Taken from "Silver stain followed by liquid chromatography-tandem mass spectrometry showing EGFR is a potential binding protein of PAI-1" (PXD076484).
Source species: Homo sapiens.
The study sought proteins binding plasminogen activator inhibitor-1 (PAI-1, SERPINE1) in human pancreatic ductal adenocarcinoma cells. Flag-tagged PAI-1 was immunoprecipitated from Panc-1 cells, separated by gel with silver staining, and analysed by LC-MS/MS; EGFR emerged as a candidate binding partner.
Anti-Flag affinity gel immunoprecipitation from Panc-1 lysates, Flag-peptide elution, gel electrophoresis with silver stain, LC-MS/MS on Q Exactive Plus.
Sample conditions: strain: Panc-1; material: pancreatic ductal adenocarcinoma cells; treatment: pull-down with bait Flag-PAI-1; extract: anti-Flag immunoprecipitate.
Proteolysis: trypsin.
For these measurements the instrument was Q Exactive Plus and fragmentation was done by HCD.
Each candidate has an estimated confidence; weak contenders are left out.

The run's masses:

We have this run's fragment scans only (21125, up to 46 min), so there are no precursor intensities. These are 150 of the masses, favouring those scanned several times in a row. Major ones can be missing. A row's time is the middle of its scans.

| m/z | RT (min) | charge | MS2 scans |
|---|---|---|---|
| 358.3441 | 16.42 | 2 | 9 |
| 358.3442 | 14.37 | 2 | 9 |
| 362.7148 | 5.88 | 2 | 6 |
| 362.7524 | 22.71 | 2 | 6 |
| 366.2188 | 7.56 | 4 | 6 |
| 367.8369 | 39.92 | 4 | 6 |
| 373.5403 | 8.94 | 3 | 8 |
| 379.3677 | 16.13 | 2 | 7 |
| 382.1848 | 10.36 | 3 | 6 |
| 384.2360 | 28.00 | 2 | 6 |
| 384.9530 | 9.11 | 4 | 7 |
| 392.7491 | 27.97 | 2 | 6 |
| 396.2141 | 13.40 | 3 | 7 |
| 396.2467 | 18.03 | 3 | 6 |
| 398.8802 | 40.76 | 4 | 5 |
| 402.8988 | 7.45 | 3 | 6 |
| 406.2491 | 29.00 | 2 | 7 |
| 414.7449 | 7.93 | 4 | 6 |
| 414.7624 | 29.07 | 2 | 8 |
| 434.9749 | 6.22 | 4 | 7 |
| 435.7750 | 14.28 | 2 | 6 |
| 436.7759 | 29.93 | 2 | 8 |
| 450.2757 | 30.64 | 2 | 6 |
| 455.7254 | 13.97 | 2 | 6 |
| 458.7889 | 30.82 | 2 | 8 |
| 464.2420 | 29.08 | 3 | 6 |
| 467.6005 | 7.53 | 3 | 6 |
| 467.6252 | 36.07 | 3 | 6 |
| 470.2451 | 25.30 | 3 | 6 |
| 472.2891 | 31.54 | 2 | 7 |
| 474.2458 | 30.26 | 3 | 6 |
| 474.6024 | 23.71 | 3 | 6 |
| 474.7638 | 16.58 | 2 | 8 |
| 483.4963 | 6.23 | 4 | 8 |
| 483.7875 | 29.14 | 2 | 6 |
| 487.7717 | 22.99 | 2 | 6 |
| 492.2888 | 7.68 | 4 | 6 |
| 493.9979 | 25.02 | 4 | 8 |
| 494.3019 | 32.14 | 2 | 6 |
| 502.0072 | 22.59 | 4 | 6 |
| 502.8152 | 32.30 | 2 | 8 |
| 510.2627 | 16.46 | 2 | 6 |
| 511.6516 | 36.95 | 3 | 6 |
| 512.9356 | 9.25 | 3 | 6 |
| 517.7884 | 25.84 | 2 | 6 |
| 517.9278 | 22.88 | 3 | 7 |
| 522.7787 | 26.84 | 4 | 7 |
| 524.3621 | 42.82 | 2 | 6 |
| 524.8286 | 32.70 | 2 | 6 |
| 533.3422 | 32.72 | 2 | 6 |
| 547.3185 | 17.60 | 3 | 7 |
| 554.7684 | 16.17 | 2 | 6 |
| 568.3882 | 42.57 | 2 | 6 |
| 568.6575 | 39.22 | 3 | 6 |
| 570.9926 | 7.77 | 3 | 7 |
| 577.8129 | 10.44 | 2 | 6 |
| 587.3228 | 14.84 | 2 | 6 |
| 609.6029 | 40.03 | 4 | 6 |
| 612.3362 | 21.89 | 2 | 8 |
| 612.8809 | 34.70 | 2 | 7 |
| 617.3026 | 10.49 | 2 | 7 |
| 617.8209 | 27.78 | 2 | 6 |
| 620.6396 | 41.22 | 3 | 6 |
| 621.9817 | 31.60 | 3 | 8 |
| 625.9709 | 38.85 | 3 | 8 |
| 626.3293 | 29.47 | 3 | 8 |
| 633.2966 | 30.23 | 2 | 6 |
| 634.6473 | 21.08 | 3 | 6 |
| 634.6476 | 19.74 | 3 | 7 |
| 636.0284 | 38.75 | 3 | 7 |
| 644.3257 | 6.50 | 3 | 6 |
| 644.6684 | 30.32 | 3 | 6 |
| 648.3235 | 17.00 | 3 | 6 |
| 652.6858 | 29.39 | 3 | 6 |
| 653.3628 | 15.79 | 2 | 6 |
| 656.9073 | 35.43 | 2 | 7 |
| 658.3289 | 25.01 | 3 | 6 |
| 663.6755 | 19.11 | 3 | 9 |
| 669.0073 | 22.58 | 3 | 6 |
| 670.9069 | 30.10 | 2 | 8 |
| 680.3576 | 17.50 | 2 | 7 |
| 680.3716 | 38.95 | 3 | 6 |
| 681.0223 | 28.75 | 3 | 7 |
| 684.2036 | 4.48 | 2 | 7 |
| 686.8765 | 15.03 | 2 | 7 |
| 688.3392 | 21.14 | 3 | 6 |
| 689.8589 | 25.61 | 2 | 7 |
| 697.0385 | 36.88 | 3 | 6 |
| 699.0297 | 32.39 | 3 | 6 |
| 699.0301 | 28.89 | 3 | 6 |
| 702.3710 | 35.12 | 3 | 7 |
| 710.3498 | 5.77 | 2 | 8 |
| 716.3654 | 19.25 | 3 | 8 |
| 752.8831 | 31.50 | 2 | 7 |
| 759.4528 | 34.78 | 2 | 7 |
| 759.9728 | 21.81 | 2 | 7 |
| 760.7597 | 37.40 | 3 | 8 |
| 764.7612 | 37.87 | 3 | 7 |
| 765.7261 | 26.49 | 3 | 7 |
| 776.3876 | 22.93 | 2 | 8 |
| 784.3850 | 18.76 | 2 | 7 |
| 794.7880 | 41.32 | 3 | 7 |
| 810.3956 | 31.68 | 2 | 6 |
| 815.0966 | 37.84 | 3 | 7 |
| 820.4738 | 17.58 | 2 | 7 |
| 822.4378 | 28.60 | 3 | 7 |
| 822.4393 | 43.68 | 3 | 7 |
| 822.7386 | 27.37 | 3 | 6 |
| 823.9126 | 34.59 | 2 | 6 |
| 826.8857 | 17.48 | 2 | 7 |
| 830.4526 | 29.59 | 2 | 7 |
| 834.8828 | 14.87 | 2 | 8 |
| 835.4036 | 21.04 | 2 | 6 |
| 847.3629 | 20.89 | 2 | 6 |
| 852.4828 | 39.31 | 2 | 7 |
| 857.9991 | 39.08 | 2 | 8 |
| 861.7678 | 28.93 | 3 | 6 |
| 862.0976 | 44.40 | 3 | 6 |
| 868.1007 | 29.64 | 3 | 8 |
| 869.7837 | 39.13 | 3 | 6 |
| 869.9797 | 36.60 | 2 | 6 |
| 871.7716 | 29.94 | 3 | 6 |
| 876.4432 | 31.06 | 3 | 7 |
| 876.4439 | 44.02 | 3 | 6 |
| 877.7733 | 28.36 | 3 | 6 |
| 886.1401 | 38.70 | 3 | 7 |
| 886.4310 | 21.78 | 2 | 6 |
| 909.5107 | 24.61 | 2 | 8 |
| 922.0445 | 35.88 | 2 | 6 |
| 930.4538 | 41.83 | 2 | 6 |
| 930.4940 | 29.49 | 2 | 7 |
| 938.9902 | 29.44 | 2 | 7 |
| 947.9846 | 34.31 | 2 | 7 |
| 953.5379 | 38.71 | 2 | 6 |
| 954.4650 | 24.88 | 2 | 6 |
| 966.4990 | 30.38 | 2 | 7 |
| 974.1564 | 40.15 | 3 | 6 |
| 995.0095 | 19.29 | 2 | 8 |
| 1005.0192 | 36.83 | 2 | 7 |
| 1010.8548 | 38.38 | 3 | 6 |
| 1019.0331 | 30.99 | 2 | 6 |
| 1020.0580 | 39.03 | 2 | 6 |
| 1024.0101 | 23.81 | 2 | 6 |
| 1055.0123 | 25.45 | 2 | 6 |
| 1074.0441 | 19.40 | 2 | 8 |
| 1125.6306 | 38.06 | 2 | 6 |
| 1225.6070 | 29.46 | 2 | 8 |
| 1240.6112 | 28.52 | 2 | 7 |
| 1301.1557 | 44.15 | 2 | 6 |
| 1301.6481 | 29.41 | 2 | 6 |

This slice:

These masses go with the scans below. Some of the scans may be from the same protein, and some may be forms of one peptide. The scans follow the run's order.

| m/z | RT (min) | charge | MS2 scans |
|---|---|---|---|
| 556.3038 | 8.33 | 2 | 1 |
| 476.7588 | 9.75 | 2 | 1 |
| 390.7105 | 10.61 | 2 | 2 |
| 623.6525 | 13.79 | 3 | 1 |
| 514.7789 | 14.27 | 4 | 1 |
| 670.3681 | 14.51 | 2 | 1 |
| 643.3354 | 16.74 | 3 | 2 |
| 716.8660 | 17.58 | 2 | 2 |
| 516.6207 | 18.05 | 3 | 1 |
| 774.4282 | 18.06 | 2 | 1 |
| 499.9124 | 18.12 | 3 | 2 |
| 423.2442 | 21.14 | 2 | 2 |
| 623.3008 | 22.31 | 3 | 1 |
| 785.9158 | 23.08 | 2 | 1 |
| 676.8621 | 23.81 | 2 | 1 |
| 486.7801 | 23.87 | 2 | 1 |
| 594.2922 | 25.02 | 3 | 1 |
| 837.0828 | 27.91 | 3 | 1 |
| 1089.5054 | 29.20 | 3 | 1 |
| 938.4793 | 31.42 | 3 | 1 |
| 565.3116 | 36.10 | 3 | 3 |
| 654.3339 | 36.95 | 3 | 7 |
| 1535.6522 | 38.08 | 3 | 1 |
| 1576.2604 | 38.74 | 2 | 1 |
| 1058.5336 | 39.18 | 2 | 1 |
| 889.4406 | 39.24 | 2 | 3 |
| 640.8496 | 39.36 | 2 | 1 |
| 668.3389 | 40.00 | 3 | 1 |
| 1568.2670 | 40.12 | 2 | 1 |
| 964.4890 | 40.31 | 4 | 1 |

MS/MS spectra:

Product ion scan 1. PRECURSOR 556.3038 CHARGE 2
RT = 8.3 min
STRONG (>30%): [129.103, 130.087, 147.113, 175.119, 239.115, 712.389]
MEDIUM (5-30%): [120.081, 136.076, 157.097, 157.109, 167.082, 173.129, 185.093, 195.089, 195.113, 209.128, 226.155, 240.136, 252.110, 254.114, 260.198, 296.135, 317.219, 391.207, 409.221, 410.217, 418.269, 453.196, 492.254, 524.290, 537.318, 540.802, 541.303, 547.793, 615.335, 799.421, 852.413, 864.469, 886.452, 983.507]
Likeliest peptide: KPSSPPEELK
Estimated probability: 99%
Source protein: Urokinase-type plasminogen activator (PLAU, P00749)
What each peak is: 129.103 [y1-H2O]; 130.087 [y1-NH3]; 147.113 [y1]; 209.128 [b2-NH3]; 226.155 [b2]; 240.136 [b5-H2O++]; 260.198 [y2]; 391.207 [y7-H2O++]; 453.196 [int. PPEE]; 492.254 [y9++]; 547.793 [parent-NH3++]; 615.335 [y5]; 712.389 [y6]; 799.421 [y7]; 852.413 [b8]; 886.452 [y8]; 983.507 [y9]

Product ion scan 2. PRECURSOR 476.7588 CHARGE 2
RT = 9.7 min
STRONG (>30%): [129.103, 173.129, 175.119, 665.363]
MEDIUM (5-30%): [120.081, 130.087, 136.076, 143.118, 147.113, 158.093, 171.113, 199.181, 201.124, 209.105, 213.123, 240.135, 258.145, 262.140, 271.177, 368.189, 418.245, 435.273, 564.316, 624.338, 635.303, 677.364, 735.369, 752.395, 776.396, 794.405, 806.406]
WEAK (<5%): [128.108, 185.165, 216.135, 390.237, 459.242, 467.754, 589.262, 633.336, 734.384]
Likeliest peptide: SIQSFKDK
Estimated probability: 99%
Source protein: Plastin-3 (PLS3, P13797)
What each peak is: 120.081 [imm. F]; 129.103 [y1-H2O]; 130.087 [y1-NH3]; 147.113 [y1]; 173.129 [a2]; 201.124 [b2]; 262.140 [y2]; 368.189 [y6-NH3++]; 390.237 [y3]; 467.754 [parent-H2O++]; 624.338 [y5]; 734.384 [y6-H2O]; 735.369 [y6-NH3]; 752.395 [y6]; 806.406 [b7]

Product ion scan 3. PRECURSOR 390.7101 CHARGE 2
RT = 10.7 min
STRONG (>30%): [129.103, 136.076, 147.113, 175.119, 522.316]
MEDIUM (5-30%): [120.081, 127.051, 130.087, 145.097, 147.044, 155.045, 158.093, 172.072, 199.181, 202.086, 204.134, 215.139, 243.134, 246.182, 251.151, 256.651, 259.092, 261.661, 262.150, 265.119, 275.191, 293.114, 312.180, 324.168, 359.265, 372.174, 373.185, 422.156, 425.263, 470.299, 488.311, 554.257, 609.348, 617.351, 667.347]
Likeliest peptide: GNSPLHR
Estimated probability: 99%
Source protein: Polypyrimidine tract-binding protein 1 (PTBP1, P26599) (or a close relative)
What each peak is: 155.045 [b2-NH3]; 158.093 [y1-NH3]; 172.072 [b2]; 175.119 [y1]; 261.661 [y4++]; 312.180 [y2]; 425.263 [y3]; 522.316 [y4]; 609.348 [y5]

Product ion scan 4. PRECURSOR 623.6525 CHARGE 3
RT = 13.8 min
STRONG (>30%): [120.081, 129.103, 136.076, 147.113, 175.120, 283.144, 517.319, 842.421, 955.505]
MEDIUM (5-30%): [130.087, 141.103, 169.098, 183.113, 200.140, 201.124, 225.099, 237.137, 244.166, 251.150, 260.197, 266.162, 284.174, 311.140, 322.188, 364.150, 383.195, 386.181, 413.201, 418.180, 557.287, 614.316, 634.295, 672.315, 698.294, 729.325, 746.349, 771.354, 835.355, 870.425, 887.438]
Likeliest peptide: QVKEM(+15.99)NPALGIDC(+57.02)LHK
Estimated probability: 90%
Source protein: T-complex protein 1 subunit epsilon (CCT5, P48643)
What each peak is: 129.103 [y1-H2O]; 130.087 [y1-NH3]; 147.113 [y1]; 200.140 [a2]; 266.162 [y2-H2O]; 284.174 [y2]; 413.201 [b7-H2O++]; 557.287 [y4]; 672.315 [y5]; 729.325 [b6-NH3]; 746.349 [b6]; 842.421 [y7]; 955.505 [y8]

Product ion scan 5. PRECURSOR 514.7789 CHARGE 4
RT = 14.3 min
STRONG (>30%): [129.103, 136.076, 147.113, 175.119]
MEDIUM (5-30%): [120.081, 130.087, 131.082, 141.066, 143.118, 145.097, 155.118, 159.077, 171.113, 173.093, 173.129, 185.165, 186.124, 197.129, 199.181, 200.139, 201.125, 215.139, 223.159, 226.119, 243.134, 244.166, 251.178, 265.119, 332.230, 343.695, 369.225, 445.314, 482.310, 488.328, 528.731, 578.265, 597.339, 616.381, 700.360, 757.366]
Likeliest peptide: GTNDM(+15.99)KQQHVIETLIGKK
Estimated probability: 90%
Source protein: T-complex protein 1 subunit epsilon (CCT5, P48643)
What each peak is: 129.103 [y1-H2O]; 130.087 [y1-NH3]; 131.082 [a2]; 141.066 [b2-H2O]; 147.113 [y1]; 159.077 [b2]; 223.159 [y4++]; 332.230 [y3]; 445.314 [y4]; 528.731 [b9++]; 578.265 [b10++]

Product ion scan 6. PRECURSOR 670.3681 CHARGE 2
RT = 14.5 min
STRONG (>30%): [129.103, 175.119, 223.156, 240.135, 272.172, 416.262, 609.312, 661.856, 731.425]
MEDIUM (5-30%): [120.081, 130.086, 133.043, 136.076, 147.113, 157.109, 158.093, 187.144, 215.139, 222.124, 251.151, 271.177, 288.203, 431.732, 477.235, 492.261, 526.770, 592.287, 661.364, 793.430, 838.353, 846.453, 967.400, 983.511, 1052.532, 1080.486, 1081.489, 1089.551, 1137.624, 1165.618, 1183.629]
Likeliest peptide: RSLHDALC(+57.02)VIR
Estimated probability: 50%
Could also be: RSIHDALC(+57.02)VIR (50%)
I/L variants: identical fragment masses.
Source protein: T-complex protein 1 subunit epsilon (CCT5, P48643) (or a close relative)
What each peak is (first sequence): 133.043 [imm. C(cam)]; 157.109 [y1-H2O]; 158.093 [y1-NH3]; 175.119 [y1]; 223.156 [int. LH-CO]; 251.151 [int. LH]; 271.177 [y2-NH3]; 288.203 [y2]; 477.235 [b8++]; 492.261 [y8++]; 526.770 [b9++]; 592.287 [b5-NH3]; 609.312 [b5]; 661.364 [parent-H2O++]; 661.856 [parent-NH3++]; 731.425 [y6]; 793.430 [b7]; 846.453 [y7]; 983.511 [y8]; 1052.532 [b9]; 1137.624 [a10]; 1165.618 [b10]; 1183.629 [y10]

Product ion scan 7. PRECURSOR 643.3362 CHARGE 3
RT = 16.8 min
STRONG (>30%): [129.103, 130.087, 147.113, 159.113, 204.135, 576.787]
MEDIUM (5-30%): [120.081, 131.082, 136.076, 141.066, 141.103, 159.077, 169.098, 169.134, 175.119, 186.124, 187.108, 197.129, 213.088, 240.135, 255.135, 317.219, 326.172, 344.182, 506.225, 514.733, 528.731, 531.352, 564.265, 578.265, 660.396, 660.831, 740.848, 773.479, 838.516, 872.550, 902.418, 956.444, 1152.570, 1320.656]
Against scan 5, the neutral mass is about 128.10 Da lighter. Shared peaks include that scan's b2, b9++, b10++ and y1. Shifted by that mass, divided by the ion's charge: scan 5's y3 to 204.135 (y2 here), y4 to 317.219 (y3 here), y4++ to 159.113 (y3++ here).
Likeliest peptide: GTNDM(+15.99)KQQHVIETLIGK
Estimated probability: 99%
Source protein: T-complex protein 1 subunit epsilon (CCT5, P48643)
What each peak is: 129.103 [y1-H2O]; 130.087 [y1-NH3]; 131.082 [a2]; 141.066 [b2-H2O]; 147.113 [y1]; 159.077 [b2]; 159.113 [y3++]; 186.124 [y2-H2O]; 187.108 [y2-NH3]; 204.135 [y2]; 317.219 [y3]; 326.172 [int. IET-H2O]; 344.182 [int. IET]; 528.731 [b9++]; 531.352 [y5]; 578.265 [b10++]; 660.396 [y6]; 740.848 [b13-H2O++]; 773.479 [y7]; 872.550 [y8]

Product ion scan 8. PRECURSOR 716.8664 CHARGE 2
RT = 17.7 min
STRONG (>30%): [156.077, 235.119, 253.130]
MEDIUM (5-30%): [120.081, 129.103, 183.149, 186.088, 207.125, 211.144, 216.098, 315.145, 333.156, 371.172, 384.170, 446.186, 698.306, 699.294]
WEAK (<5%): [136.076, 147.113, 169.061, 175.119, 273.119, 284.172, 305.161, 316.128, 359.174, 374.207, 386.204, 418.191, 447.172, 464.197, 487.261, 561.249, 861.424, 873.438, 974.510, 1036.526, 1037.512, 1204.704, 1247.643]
Likeliest peptide: GQPIYIQ(+0.98)FSNHK
Estimated probability: 40%
Could also be: GQPIYIQFSN(+0.98)HK (20%); none of these (40%)
These differ only in where the modification sits.
Source protein: Polypyrimidine tract-binding protein 1 (PTBP1, P26599), if the peptide is right
What each peak is (first sequence): 120.081 [imm. F]; 129.103 [y1-H2O]; 136.076 [imm. Y]; 147.113 [y1]; 169.061 [b2-NH3]; 186.088 [b2]; 284.172 [y2]; 1037.512 [y8]; 1247.643 [y10]

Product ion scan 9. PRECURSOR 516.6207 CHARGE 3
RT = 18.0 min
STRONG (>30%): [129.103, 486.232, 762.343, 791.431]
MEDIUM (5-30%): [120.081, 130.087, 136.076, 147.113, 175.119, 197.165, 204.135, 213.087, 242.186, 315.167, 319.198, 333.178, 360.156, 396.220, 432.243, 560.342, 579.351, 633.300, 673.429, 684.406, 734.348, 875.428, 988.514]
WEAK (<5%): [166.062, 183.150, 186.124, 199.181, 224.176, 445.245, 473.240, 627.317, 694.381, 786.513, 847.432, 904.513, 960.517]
Likeliest peptide: RDVDFELIKVEGK
Estimated probability: 99%
Source protein: T-complex protein 1 subunit epsilon (CCT5, P48643)
What each peak is: 120.081 [imm. F]; 129.103 [y1-H2O]; 130.087 [y1-NH3]; 147.113 [y1]; 186.124 [y2-H2O]; 204.135 [y2]; 242.186 [int. IK]; 315.167 [y3-H2O]; 333.178 [y3]; 432.243 [y4]; 486.232 [b4]; 560.342 [y5]; 633.300 [b5]; 673.429 [y6]; 734.348 [a6]; 762.343 [b6]; 786.513 [y7]; 847.432 [a7]; 875.428 [b7]; 960.517 [a8]; 988.514 [b8]

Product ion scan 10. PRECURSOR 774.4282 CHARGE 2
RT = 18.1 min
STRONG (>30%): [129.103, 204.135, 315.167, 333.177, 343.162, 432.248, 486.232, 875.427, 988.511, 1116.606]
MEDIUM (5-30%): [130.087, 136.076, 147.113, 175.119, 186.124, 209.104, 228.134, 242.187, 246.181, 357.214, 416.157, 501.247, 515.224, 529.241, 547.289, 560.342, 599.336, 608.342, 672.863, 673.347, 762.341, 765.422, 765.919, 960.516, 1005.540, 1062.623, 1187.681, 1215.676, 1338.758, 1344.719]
The same neutral mass as scan 9, at another charge and at about the same time. The peaks in common include that scan's b6, b7, b8, y1, y2, y3, y4 and y5.
Likeliest peptide: RDVDFELIKVEGK
Estimated probability: 99%
Source protein: T-complex protein 1 subunit epsilon (CCT5, P48643)
What each peak is: 129.103 [y1-H2O]; 130.087 [y1-NH3]; 147.113 [y1]; 186.124 [y2-H2O]; 204.135 [y2]; 242.187 [int. IK]; 315.167 [y3-H2O]; 333.177 [y3]; 357.214 [int. KVE]; 432.248 [y4]; 486.232 [b4]; 560.342 [y5]; 599.336 [b10-H2O++]; 608.342 [b10++]; 672.863 [b11++]; 762.341 [b6]; 765.422 [parent-H2O++]; 765.919 [parent-NH3++]; 875.427 [b7]; 960.516 [a8]; 988.511 [b8]; 1062.623 [y9]; 1116.606 [b9]; 1187.681 [a10]; 1215.676 [b10]; 1344.719 [b11]

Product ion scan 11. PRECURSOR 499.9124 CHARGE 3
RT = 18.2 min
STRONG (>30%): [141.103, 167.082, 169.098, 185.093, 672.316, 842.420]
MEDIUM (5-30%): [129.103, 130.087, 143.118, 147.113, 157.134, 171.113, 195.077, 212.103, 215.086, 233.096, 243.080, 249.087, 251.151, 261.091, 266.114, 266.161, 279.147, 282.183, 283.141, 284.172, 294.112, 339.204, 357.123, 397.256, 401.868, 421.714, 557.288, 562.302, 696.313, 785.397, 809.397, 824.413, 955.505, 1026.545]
Relative to scan 4, this peptide measures about 371.22 Da lighter. Recurring here: that scan's y1, y2, y4, y5, y7 and y8.
Likeliest peptide: EMNPALGIDC(+57.02)LHK
Estimated probability: 99%
Source protein: T-complex protein 1 subunit epsilon (CCT5, P48643)
What each peak is: 129.103 [y1-H2O]; 130.087 [y1-NH3]; 141.103 [int. PA-CO]; 143.118 [int. LG-CO]; 147.113 [y1]; 169.098 [int. PA]; 171.113 [int. LG]; 212.103 [int. NP]; 233.096 [a2]; 243.080 [b2-H2O]; 251.151 [int. LH]; 261.091 [b2]; 266.161 [y2-H2O]; 279.147 [y4++]; 282.183 [int. PAL]; 283.141 [int. NPA]; 284.172 [y2]; 339.204 [int. PALG]; 357.123 [b3-H2O]; 397.256 [y3]; 421.714 [y7++]; 557.288 [y4]; 562.302 [y10++]; 672.316 [y5]; 785.397 [y6]; 824.413 [y7-H2O]; 842.420 [y7]; 955.505 [y8]; 1026.545 [y9]

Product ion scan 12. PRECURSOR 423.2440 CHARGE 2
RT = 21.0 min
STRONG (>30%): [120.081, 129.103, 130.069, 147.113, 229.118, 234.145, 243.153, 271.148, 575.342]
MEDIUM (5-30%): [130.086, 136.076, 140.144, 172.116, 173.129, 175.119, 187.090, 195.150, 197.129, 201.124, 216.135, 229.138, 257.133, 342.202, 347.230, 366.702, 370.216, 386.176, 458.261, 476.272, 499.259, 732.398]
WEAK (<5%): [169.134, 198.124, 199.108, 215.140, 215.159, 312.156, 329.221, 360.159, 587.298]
Likeliest peptide: no reliable match

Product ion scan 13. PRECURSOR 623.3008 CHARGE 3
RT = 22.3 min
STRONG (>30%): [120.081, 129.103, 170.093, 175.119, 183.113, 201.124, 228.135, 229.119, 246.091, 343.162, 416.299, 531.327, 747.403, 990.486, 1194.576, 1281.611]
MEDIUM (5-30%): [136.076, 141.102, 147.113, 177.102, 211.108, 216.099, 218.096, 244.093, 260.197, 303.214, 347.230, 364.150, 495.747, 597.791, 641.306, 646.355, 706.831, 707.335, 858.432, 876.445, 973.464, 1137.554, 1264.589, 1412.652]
Likeliest peptide: IDINMSGFNETDDLKR
Estimated probability: 99%
Source protein: Plastin-3 (PLS3, P13797)
What each peak is: 120.081 [imm. F]; 175.119 [y1]; 201.124 [a2]; 211.108 [b2-H2O]; 216.099 [int. NE-CO]; 218.096 [int. NM-CO]; 228.135 [int. IN]; 229.119 [b2]; 244.093 [int. NE]; 246.091 [int. NM]; 303.214 [y2]; 343.162 [int. DIN]; 416.299 [y3]; 495.747 [y8++]; 531.327 [y4]; 597.791 [y10++]; 641.306 [y11++]; 646.355 [y5]; 706.831 [y12++]; 707.335 [y12++ isotope]; 747.403 [y6]; 858.432 [y7-H2O]; 876.445 [y7]; 973.464 [y8-NH3]; 990.486 [y8]; 1137.554 [y9]; 1194.576 [y10]; 1264.589 [y11-NH3]; 1281.611 [y11]; 1412.652 [y12]

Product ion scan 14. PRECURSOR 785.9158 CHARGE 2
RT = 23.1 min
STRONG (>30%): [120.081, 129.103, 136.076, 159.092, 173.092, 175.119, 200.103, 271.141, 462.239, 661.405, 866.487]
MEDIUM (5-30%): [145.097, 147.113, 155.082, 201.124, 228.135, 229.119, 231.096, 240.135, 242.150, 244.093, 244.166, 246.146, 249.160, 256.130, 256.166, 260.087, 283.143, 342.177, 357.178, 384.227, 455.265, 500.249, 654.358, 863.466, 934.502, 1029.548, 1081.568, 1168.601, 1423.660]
Likeliest peptide: AQAALQAVNSVQSGNL
Estimated probability: 90%
Source protein: Polypyrimidine tract-binding protein 1 (PTBP1, P26599)
What each peak is: 200.103 [b2]; 228.135 [y2-H2O]; 229.119 [y2-NH3]; 246.146 [y2]; 271.141 [b3]; 342.177 [b4]; 455.265 [b5]; 500.249 [y5-H2O]; 654.358 [b7]

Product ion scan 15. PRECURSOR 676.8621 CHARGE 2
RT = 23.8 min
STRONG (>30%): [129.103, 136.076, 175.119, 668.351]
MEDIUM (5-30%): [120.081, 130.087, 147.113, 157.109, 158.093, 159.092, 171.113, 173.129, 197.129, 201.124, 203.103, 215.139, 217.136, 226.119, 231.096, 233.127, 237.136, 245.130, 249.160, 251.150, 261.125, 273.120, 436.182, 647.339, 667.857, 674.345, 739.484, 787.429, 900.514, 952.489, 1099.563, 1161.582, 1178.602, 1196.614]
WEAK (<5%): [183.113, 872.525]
Likeliest peptide: RPFLC(+57.02)ILYDR
Estimated probability: 99%
Source protein: Alpha-1-antiproteinase (SERPINA1, P34955, Bos taurus), a common contaminant
What each peak is: 120.081 [imm. F]; 136.076 [imm. Y]; 157.109 [y1-H2O]; 158.093 [y1-NH3]; 175.119 [y1]; 217.136 [int. PF-CO]; 237.136 [b2-NH3]; 245.130 [int. PF]; 273.120 [y2-NH3]; 436.182 [y3-NH3]; 667.857 [parent-H2O++]; 668.351 [parent-NH3++]; 674.345 [b5]; 787.429 [b6]; 872.525 [a7]; 900.514 [b7]; 952.489 [y7]; 1099.563 [y8]; 1161.582 [b9-NH3]; 1178.602 [b9]; 1196.614 [y9]

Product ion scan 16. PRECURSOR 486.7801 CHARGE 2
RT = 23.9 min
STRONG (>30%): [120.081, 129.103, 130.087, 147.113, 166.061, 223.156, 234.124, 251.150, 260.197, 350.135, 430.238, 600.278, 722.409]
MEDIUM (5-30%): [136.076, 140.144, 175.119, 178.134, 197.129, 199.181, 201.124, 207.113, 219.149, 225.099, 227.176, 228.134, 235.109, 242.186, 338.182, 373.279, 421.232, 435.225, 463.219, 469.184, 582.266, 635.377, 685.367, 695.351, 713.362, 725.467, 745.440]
Likeliest peptide: LHSFDLLK
Estimated probability: 99%
Source protein: Eukaryotic translation initiation factor 2A (EIF2A, Q9BY44)
What each peak is: 120.081 [imm. F]; 129.103 [y1-H2O]; 130.087 [y1-NH3]; 147.113 [y1]; 199.181 [int. LL-CO]; 207.113 [int. SF-CO]; 223.156 [a2]; 225.099 [int. HS]; 227.176 [int. LL]; 234.124 [b4-H2O++]; 235.109 [int. SF]; 242.186 [y2-H2O]; 251.150 [b2]; 260.197 [y2]; 338.182 [b3]; 350.135 [int. SFD]; 373.279 [y3]; 421.232 [y7-H2O++]; 430.238 [y7++]; 463.219 [int. SFDL]; 582.266 [b5-H2O]; 600.278 [b5]; 635.377 [y5]; 685.367 [a6]; 695.351 [b6-H2O]; 713.362 [b6]; 722.409 [y6]

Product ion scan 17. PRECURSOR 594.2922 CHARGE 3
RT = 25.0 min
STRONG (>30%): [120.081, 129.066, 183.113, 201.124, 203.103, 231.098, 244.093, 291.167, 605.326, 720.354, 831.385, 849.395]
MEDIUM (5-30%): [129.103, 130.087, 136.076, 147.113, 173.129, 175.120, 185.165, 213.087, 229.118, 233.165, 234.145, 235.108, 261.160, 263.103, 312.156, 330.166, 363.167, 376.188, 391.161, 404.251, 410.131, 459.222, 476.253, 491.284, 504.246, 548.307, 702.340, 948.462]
Likeliest peptide: unidentified

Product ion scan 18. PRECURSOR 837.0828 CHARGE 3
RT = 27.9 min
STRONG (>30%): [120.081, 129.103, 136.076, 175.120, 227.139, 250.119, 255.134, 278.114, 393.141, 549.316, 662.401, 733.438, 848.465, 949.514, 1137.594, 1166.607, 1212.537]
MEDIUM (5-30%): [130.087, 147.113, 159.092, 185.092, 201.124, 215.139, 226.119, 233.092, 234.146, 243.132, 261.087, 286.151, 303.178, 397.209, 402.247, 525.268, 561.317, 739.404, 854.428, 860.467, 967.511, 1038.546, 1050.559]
Likeliest peptide: DRIHC(+57.02)VAYVLDIN(+0.98)SIDNLYSK
Estimated probability: 20%
Could also be: DNERVFSLQWGEVKLISNC(+57.02)SK (15%); DRIHC(+57.02)VAYVLDINSIDN(+0.98)LYSK (15%); none of these (50%)
Source protein: Interferon-induced protein 44-like (IFI44L, Q53G44), if the peptide is right
What each peak is (first sequence): 129.103 [y1-H2O]; 130.087 [y1-NH3]; 136.076 [imm. Y]; 147.113 [y1]; 234.146 [y2]; 397.209 [y3]

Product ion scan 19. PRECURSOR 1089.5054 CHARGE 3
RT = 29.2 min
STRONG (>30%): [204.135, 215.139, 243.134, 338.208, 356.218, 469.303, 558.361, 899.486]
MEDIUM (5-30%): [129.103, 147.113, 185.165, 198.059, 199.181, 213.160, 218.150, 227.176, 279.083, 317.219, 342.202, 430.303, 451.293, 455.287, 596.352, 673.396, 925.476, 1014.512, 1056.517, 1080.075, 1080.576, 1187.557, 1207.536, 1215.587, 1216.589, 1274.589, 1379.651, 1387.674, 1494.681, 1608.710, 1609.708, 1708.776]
Likeliest peptide: MM(+15.99)VDKDGDVTVTNDGATILSMMDVDHQIAK
Estimated probability: 45%
Could also be: M(+15.99)MVDKDGDVTVTNDGATILSMMDVDHQIAK (40%)
These differ only in where the modification sits.
Source protein: T-complex protein 1 subunit epsilon (CCT5, P48643)
What each peak is (first sequence): 129.103 [y1-H2O]; 147.113 [y1]; 218.150 [y2]; 279.083 [b2]; 596.352 [y5]; 925.476 [y8]; 1056.517 [y9]; 1187.557 [y10]; 1207.536 [b11]; 1274.589 [y11]; 1387.674 [y12]

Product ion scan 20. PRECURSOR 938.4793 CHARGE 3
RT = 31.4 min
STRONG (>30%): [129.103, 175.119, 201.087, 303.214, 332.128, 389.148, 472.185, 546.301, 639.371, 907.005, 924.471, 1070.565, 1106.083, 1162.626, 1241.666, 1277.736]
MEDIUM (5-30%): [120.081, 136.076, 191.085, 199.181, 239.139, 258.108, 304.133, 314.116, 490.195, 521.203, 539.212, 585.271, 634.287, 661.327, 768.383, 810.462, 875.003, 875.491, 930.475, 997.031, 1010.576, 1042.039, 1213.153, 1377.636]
Likeliest peptide: (+42.01)-ASMGTLAFDEYGRPFLIIKDQDRK
Estimated probability: 90%
Source protein: T-complex protein 1 subunit epsilon (CCT5, P48643)
What each peak is: 120.081 [imm. F]; 129.103 [y1-H2O]; 136.076 [imm. Y]; 201.087 [b2]; 303.214 [y2]; 304.133 [a3]; 314.116 [b3-H2O]; 332.128 [b3]; 389.148 [b4]; 472.185 [b5-H2O]; 490.195 [b5]; 546.301 [y4]; 585.271 [b6-H2O]; 661.327 [y5]; 875.003 [y14++]; 997.031 [y16++]; 1070.565 [y17++]; 1106.083 [y18++]; 1162.626 [y19++]; 1213.153 [y20++]; 1241.666 [y21++]

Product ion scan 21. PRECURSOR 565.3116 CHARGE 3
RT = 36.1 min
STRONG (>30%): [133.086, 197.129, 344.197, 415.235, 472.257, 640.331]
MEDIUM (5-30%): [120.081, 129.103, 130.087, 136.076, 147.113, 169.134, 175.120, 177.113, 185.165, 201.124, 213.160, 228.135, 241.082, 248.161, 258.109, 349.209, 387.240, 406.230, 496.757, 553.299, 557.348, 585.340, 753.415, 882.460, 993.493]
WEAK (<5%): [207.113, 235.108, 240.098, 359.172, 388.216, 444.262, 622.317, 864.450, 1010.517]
Likeliest peptide: (+26.02)-LGFAGLVQEISFGTTK
Estimated probability: 90%
Source protein: T-complex protein 1 subunit epsilon (CCT5, P48643)
What each peak is: 120.081 [imm. F]; 129.103 [y1-H2O]; 130.087 [y1-NH3]; 147.113 [y1]; 169.134 [a2]; 185.165 [int. LV-CO]; 197.129 [b2]; 201.124 [int. IS]; 207.113 [int. SF-CO]; 213.160 [int. LV]; 228.135 [int. VQ]; 235.108 [int. SF]; 240.098 [int. QE-H2O]; 248.161 [y2]; 258.109 [int. QE]; 344.197 [b3]; 349.209 [y3]; 387.240 [a4]; 388.216 [y4-H2O]; 406.230 [y4]; 415.235 [b4]; 444.262 [a5]; 472.257 [b5]; 496.757 [y9-H2O++]; 553.299 [y5]; 557.348 [a6]; 585.340 [b6]; 622.317 [y6-H2O]; 640.331 [y6]; 753.415 [y7]; 864.450 [y8-H2O]; 882.460 [y8]; 993.493 [y9-NH3]; 1010.517 [y9]

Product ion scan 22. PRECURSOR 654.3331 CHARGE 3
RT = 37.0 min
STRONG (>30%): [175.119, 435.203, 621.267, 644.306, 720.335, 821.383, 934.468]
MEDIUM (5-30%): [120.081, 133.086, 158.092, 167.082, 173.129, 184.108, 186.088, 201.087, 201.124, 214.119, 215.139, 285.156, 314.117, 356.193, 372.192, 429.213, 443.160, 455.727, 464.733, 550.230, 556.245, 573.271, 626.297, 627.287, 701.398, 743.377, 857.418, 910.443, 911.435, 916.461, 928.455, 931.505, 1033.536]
Likeliest peptide: QMAEIAVNAVLTVADMER
Estimated probability: 99%
Source protein: T-complex protein 1 subunit epsilon (CCT5, P48643)
What each peak is: 158.092 [y1-NH3]; 173.129 [int. TV-CO]; 175.119 [y1]; 186.088 [int. NA]; 201.087 [int. AE]; 201.124 [int. TV]; 214.119 [int. VN]; 215.139 [int. LT]; 285.156 [int. AVN]; 314.117 [b3-NH3]; 356.193 [int. AVNA]; 435.203 [y3]; 443.160 [b4-NH3]; 550.230 [y4]; 556.245 [b5-NH3]; 573.271 [b5]; 621.267 [y5]; 626.297 [b6-H2O]; 627.287 [b6-NH3]; 644.306 [b6]; 720.335 [y6]; 743.377 [b7]; 821.383 [y7]; 857.418 [b8]; 910.443 [b9-H2O]; 911.435 [b9-NH3]; 916.461 [y8-H2O]; 928.455 [b9]; 934.468 [y8]; 1033.536 [y9]

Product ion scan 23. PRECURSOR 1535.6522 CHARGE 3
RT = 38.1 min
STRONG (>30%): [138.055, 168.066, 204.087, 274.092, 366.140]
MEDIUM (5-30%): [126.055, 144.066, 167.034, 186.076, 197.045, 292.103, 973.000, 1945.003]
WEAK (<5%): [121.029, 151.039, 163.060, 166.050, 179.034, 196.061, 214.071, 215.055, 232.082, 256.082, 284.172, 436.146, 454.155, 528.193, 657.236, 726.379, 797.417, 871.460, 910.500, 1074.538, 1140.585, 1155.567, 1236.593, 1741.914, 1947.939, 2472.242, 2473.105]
Likeliest peptide: GLGFN(+2861.00)LTELAEAEIHK picked at isotope +2
Estimated probability: 90%
Source protein: Alpha-1-antiproteinase (SERPINA1, P34955, Bos taurus), a common contaminant
What each peak is: 138.055 [HexNAc fragment oxonium]; 144.066 [HexNAc fragment oxonium]; 168.066 [HexNAc-2H2O oxonium]; 186.076 [HexNAc-H2O oxonium]; 204.087 [HexNAc oxonium]; 274.092 [NeuAc-H2O oxonium]; 284.172 [y2]; 292.103 [NeuAc oxonium]; 366.140 [HexHexNAc oxonium]; 528.193 [Hex2HexNAc oxonium]; 657.236 [HexHexNAcNeuAc oxonium]; 726.379 [y6]; 797.417 [y7]; 871.460 [Y0++]; 910.500 [y8]; 973.000 [Y1++]; 1074.538 [Y2++]; 1140.585 [y10]; 1155.567 [Y3++]; 1236.593 [Y4++]; 1741.914 [Y0]; 1945.003 [Y1]

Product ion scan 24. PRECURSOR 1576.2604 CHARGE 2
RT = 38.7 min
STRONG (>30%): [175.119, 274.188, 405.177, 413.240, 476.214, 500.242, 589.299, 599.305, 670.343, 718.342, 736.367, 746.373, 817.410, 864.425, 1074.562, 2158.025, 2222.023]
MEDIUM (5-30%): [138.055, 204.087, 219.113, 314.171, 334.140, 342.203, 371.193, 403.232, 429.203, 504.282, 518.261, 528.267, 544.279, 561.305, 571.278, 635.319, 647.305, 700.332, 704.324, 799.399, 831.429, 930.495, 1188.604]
Likeliest peptide: AFADALEVIPMALSENSGM(+15.99)NPIQTMTEVR
Estimated probability: 55%
Could also be: AFADALEVIPM(+15.99)ALSENSGMNPIQTMTEVR (45%)
These differ only in where the modification sits.
Source protein: T-complex protein 1 subunit epsilon (CCT5, P48643)
What each peak is (first sequence): 175.119 [y1]; 219.113 [b2]; 274.188 [y2]; 314.171 [int. ALE]; 334.140 [int. FAD]; 342.203 [int. LEV]; 371.193 [int. ADAL]; 403.232 [y3]; 405.177 [b4]; 413.240 [int. ALEV]; 476.214 [b5]; 504.282 [y4]; 561.305 [a6]; 589.299 [b6]; 635.319 [y5]; 700.332 [b7-H2O]; 718.342 [b7]; 736.367 [y6]; 799.399 [b8-H2O]; 817.410 [b8]; 864.425 [y7]; 930.495 [b9]; 1074.562 [y9]; 1188.604 [y10]; 2158.025 [y20-CH4SO]; 2222.023 [y20]

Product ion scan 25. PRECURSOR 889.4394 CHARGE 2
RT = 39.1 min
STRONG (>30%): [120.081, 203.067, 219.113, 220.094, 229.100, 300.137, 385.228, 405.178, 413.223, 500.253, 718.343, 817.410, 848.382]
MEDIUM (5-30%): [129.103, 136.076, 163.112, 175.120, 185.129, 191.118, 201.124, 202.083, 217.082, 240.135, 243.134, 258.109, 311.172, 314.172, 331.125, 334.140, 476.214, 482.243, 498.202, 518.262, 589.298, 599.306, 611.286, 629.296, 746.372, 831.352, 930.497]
Likeliest peptide: AFADALEVIPMALSENS
Estimated probability: 99%
Source protein: T-complex protein 1 subunit epsilon (CCT5, P48643)
What each peak is: 120.081 [imm. F]; 185.129 [int. AL]; 191.118 [a2]; 201.124 [int. LS]; 202.083 [y2-H2O]; 203.067 [y2-NH3]; 217.082 [int. SE]; 219.113 [b2]; 220.094 [y2]; 229.100 [int. PM]; 243.134 [int. LE]; 258.109 [int. ADA]; 300.137 [int. PMA]; 314.172 [int. ALE]; 331.125 [y3-H2O]; 334.140 [int. FAD]; 405.178 [b4]; 413.223 [int. IPMA]; 476.214 [b5]; 500.253 [int. PMALS]; 589.298 [b6]; 629.296 [int. PMALSE]; 718.343 [b7]; 817.410 [b8]; 831.352 [y8-NH3]; 848.382 [y8]; 930.497 [b9]

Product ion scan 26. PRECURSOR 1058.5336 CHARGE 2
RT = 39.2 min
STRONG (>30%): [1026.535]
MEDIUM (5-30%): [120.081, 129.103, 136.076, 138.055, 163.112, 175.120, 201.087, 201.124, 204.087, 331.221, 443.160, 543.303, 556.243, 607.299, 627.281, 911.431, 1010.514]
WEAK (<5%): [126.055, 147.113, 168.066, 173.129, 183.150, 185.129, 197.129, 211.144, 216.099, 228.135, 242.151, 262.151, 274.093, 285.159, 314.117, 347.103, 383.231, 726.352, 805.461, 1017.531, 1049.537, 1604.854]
Likeliest peptide: (-17.03)-QMAEIAVNAVLTVADM(+15.99)ERR
Estimated probability: 99%
Source protein: T-complex protein 1 subunit epsilon (CCT5, P48643)
What each peak is: 175.120 [y1]; 285.159 [int. AVN]; 314.117 [b3]; 331.221 [y2]; 443.160 [b4]; 543.303 [y4-CH4SO]; 556.243 [b5]; 607.299 [y4]; 627.281 [b6]; 726.352 [b7]; 911.431 [b9]; 1026.535 [parent-CH4SO++]; 1049.537 [parent-H2O++]

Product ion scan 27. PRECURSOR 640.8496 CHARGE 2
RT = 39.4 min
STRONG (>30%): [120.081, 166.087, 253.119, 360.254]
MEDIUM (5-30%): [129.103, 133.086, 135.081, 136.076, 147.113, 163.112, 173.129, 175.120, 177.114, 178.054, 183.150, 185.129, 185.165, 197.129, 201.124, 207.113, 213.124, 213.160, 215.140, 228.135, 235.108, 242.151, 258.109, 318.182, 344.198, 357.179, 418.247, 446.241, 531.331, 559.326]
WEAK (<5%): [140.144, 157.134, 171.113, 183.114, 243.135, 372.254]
Likeliest peptide: LGFAGLVQEISF
Estimated probability: 99%
Source protein: T-complex protein 1 subunit epsilon (CCT5, P48643)
What each peak is: 120.081 [imm. F]; 166.087 [y1]; 171.113 [b2]; 235.108 [y2-H2O]; 242.151 [int. AGL]; 253.119 [y2]; 318.182 [b3]; 357.179 [int. VQE]; 418.247 [a5]; 446.241 [b5]; 531.331 [a6]; 559.326 [b6]

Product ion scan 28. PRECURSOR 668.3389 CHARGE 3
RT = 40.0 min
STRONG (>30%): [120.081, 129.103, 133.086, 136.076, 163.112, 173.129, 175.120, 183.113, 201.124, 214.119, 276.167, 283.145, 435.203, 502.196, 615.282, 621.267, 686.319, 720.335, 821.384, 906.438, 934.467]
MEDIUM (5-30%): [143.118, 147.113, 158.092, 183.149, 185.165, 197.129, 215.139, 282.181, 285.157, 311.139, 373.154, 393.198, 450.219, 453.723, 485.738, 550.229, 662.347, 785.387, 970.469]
Relative to scan 22, the neutral mass is about 42.02 Da heavier. Shared peaks include that scan's y1, y3, y4, y5, y6, y7 and y8. Moved by the same mass: that scan's b5 to 615.282, b6 to 686.319, b7 to 785.387, b9 to 970.469.
Likeliest peptide: (+26.02)-QM(+15.99)AEIAVNAVLTVADMER
Estimated probability: 90%
Source protein: T-complex protein 1 subunit epsilon (CCT5, P48643)
What each peak is: 158.092 [y1-NH3]; 173.129 [int. TV-CO]; 175.120 [y1]; 183.113 [int. TV-H2O]; 197.129 [int. LT-H2O]; 201.124 [int. TV]; 214.119 [int. VN]; 215.139 [int. LT]; 285.157 [int. AVN]; 311.139 [y5++]; 373.154 [b3]; 435.203 [y3]; 502.196 [b4]; 550.229 [y4]; 615.282 [b5]; 621.267 [y5]; 686.319 [b6]; 720.335 [y6]; 785.387 [b7]; 821.384 [y7]; 934.467 [y8]; 970.469 [b9]

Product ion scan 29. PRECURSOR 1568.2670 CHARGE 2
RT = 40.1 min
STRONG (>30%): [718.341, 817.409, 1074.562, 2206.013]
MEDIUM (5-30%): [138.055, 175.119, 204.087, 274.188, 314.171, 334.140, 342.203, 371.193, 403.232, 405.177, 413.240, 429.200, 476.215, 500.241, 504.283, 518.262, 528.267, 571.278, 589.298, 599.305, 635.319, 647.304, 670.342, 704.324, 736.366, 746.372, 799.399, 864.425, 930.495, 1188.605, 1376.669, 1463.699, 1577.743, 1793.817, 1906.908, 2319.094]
Relative to scan 25, the neutral mass is about 1357.66 Da heavier. The peaks in common include that scan's b4, b5, b6, b7, b8 and b9. Moved by the same mass: scan 25's y2 to 1577.743 (y14 here), y8 to 2206.013 (y20 here).
Likeliest peptide: AFADALEVIPMALSENSGMNPIQTMTEVR
Estimated probability: 98%
Source protein: T-complex protein 1 subunit epsilon (CCT5, P48643)
What each peak is: 175.119 [y1]; 274.188 [y2]; 314.171 [int. ALE]; 334.140 [int. FAD]; 342.203 [int. LEV]; 371.193 [int. ADAL]; 403.232 [y3]; 405.177 [b4]; 413.240 [int. ALEV]; 429.200 [int. DALE]; 476.215 [b5]; 504.283 [y4]; 589.298 [b6]; 635.319 [y5]; 718.341 [b7]; 736.366 [y6]; 799.399 [b8-H2O]; 817.409 [b8]; 864.425 [y7]; 930.495 [b9]; 1074.562 [y9]; 1188.605 [y10]; 1376.669 [y12]; 1463.699 [y13]; 1577.743 [y14]; 1793.817 [y16]; 1906.908 [y17]; 2206.013 [y20]

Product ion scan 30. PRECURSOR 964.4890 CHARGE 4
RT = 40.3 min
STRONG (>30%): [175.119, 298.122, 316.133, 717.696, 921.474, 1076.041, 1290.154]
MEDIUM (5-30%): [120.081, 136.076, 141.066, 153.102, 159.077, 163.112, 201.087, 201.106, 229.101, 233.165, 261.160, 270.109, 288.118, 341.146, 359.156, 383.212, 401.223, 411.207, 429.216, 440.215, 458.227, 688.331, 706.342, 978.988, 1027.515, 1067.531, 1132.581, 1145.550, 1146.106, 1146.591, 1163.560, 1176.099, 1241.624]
Likeliest peptide: GTEAVGSTFLEAIPMSLPPDVEFNRPFLC(+57.02)ILYDR
Estimated probability: 90%
Source protein: Alpha-1-antiproteinase (SERPINA1, P34955, Bos taurus), a common contaminant
What each peak is: 120.081 [imm. F]; 136.076 [imm. Y]; 141.066 [b2-H2O]; 159.077 [b2]; 175.119 [y1]; 201.087 [int. EA]; 201.106 [int. PM-CO]; 229.101 [int. PM]; 233.165 [int. FL-CO]; 261.160 [int. FL]; 270.109 [b3-H2O]; 288.118 [b3]; 298.122 [int. PMS-H2O]; 316.133 [int. PMS]; 341.146 [b4-H2O]; 359.156 [b4]; 411.207 [y6-H2O++]; 429.216 [int. IPMS]; 440.215 [b5-H2O]; 458.227 [b5]; 717.696 [y17+++]; 921.474 [y14++]; 978.988 [y15++]; 1027.515 [y16++]; 1067.531 [y17-NH3++]; 1076.041 [y17++]; 1132.581 [y18++]; 1145.550 [b12-H2O]; 1163.560 [b12]; 1176.099 [y19++]; 1241.624 [y20++]; 1290.154 [y21++]

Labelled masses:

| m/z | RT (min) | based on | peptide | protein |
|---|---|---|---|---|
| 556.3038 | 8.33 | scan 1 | KPSSPPEELK | PLAU |
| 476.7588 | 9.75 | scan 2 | SIQSFKDK | PLS3 |
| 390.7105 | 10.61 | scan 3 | GNSPLHR | PTBP1 (or a close relative) |
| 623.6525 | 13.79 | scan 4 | QVKEM(+15.99)NPALGIDC(+57.02)LHK | CCT5 |
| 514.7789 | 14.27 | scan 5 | GTNDM(+15.99)KQQHVIETLIGKK | CCT5 |
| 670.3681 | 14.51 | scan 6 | RSLHDALC(+57.02)VIR (I or L uncertain) | CCT5 (or a close relative) |
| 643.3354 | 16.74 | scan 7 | GTNDM(+15.99)KQQHVIETLIGK | CCT5 |
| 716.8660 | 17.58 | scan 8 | GQPIYIQ(+0.98)FSNHK (only a guess) | PTBP1, if the peptide is right |
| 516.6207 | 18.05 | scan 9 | RDVDFELIKVEGK | CCT5 |
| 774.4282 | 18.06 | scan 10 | RDVDFELIKVEGK | CCT5 |
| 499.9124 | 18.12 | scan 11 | EMNPALGIDC(+57.02)LHK | CCT5 |
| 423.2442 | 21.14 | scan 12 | unassigned | - |
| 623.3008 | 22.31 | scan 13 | IDINMSGFNETDDLKR | PLS3 |
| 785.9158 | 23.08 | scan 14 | AQAALQAVNSVQSGNL | PTBP1 |
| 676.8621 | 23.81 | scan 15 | RPFLC(+57.02)ILYDR | SERPINA1 of Bos taurus, a contaminant |
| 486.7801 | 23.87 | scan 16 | LHSFDLLK | EIF2A |
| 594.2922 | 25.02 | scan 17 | unassigned | - |
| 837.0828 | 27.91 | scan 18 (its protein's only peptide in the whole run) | DRIHC(+57.02)VAYVLDIN(+0.98)SIDNLYSK (only a guess) | IFI44L, if the peptide is right (rests on one peptide) |
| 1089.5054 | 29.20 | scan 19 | MM(+15.99)VDKDGDVTVTNDGATILSMMDVDHQIAK (site uncertain) | CCT5 |
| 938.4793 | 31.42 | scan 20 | (+42.01)-ASMGTLAFDEYGRPFLIIKDQDRK | CCT5 |
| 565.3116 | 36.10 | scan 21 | (+26.02)-LGFAGLVQEISFGTTK | CCT5 |
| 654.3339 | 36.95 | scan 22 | QMAEIAVNAVLTVADMER | CCT5 |
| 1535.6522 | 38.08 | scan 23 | GLGFN(+2861.00)LTELAEAEIHK picked at isotope +2 | SERPINA1 of Bos taurus, a contaminant |
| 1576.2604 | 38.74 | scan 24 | AFADALEVIPMALSENSGM(+15.99)NPIQTMTEVR (site uncertain) | CCT5 |
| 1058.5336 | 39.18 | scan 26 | (-17.03)-QMAEIAVNAVLTVADM(+15.99)ERR | CCT5 |
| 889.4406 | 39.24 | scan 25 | AFADALEVIPMALSENS | CCT5 |
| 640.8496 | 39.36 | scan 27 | LGFAGLVQEISF | CCT5 |
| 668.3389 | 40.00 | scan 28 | (+26.02)-QM(+15.99)AEIAVNAVLTVADMER | CCT5 |
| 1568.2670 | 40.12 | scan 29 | AFADALEVIPMALSENSGMNPIQTMTEVR | CCT5 |
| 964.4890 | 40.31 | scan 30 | GTEAVGSTFLEAIPMSLPPDVEFNRPFLC(+57.02)ILYDR | SERPINA1 of Bos taurus, a contaminant |

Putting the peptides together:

- Scans 2 and 13: 2 peptides of Plastin-3 (PLS3, P13797). These scans cover residues 321-336 and 540-547 of its 630 residues.
- Scans 3 and 14: 2 peptides of Polypyrimidine tract-binding protein 1 (PTBP1, P26599). These scans cover residues 147-162 and 457-463 of its 557 residues. 1 of the peptides could also come from a close relative. Scan 8 may belong here too.
- Scans 4, 5, 6, 7, 9, 10, 11, 19, 20, 21, 22, 24, 25, 26, 27, 28 and 29: 14 peptides of T-complex protein 1 subunit epsilon (CCT5, P48643). These scans cover residues 2-25, 60-89, 184-214, 353-368, 400-410, 450-478 and 481-514 of its 541 residues. 1 of the peptides could also come from a close relative.
- Scans 15, 23 and 30: 3 peptides of Alpha-1-antiproteinase (SERPINA1, P34955, Bos taurus), a common contaminant. These scans cover residues 101-116 and 366-399 of its 416 residues.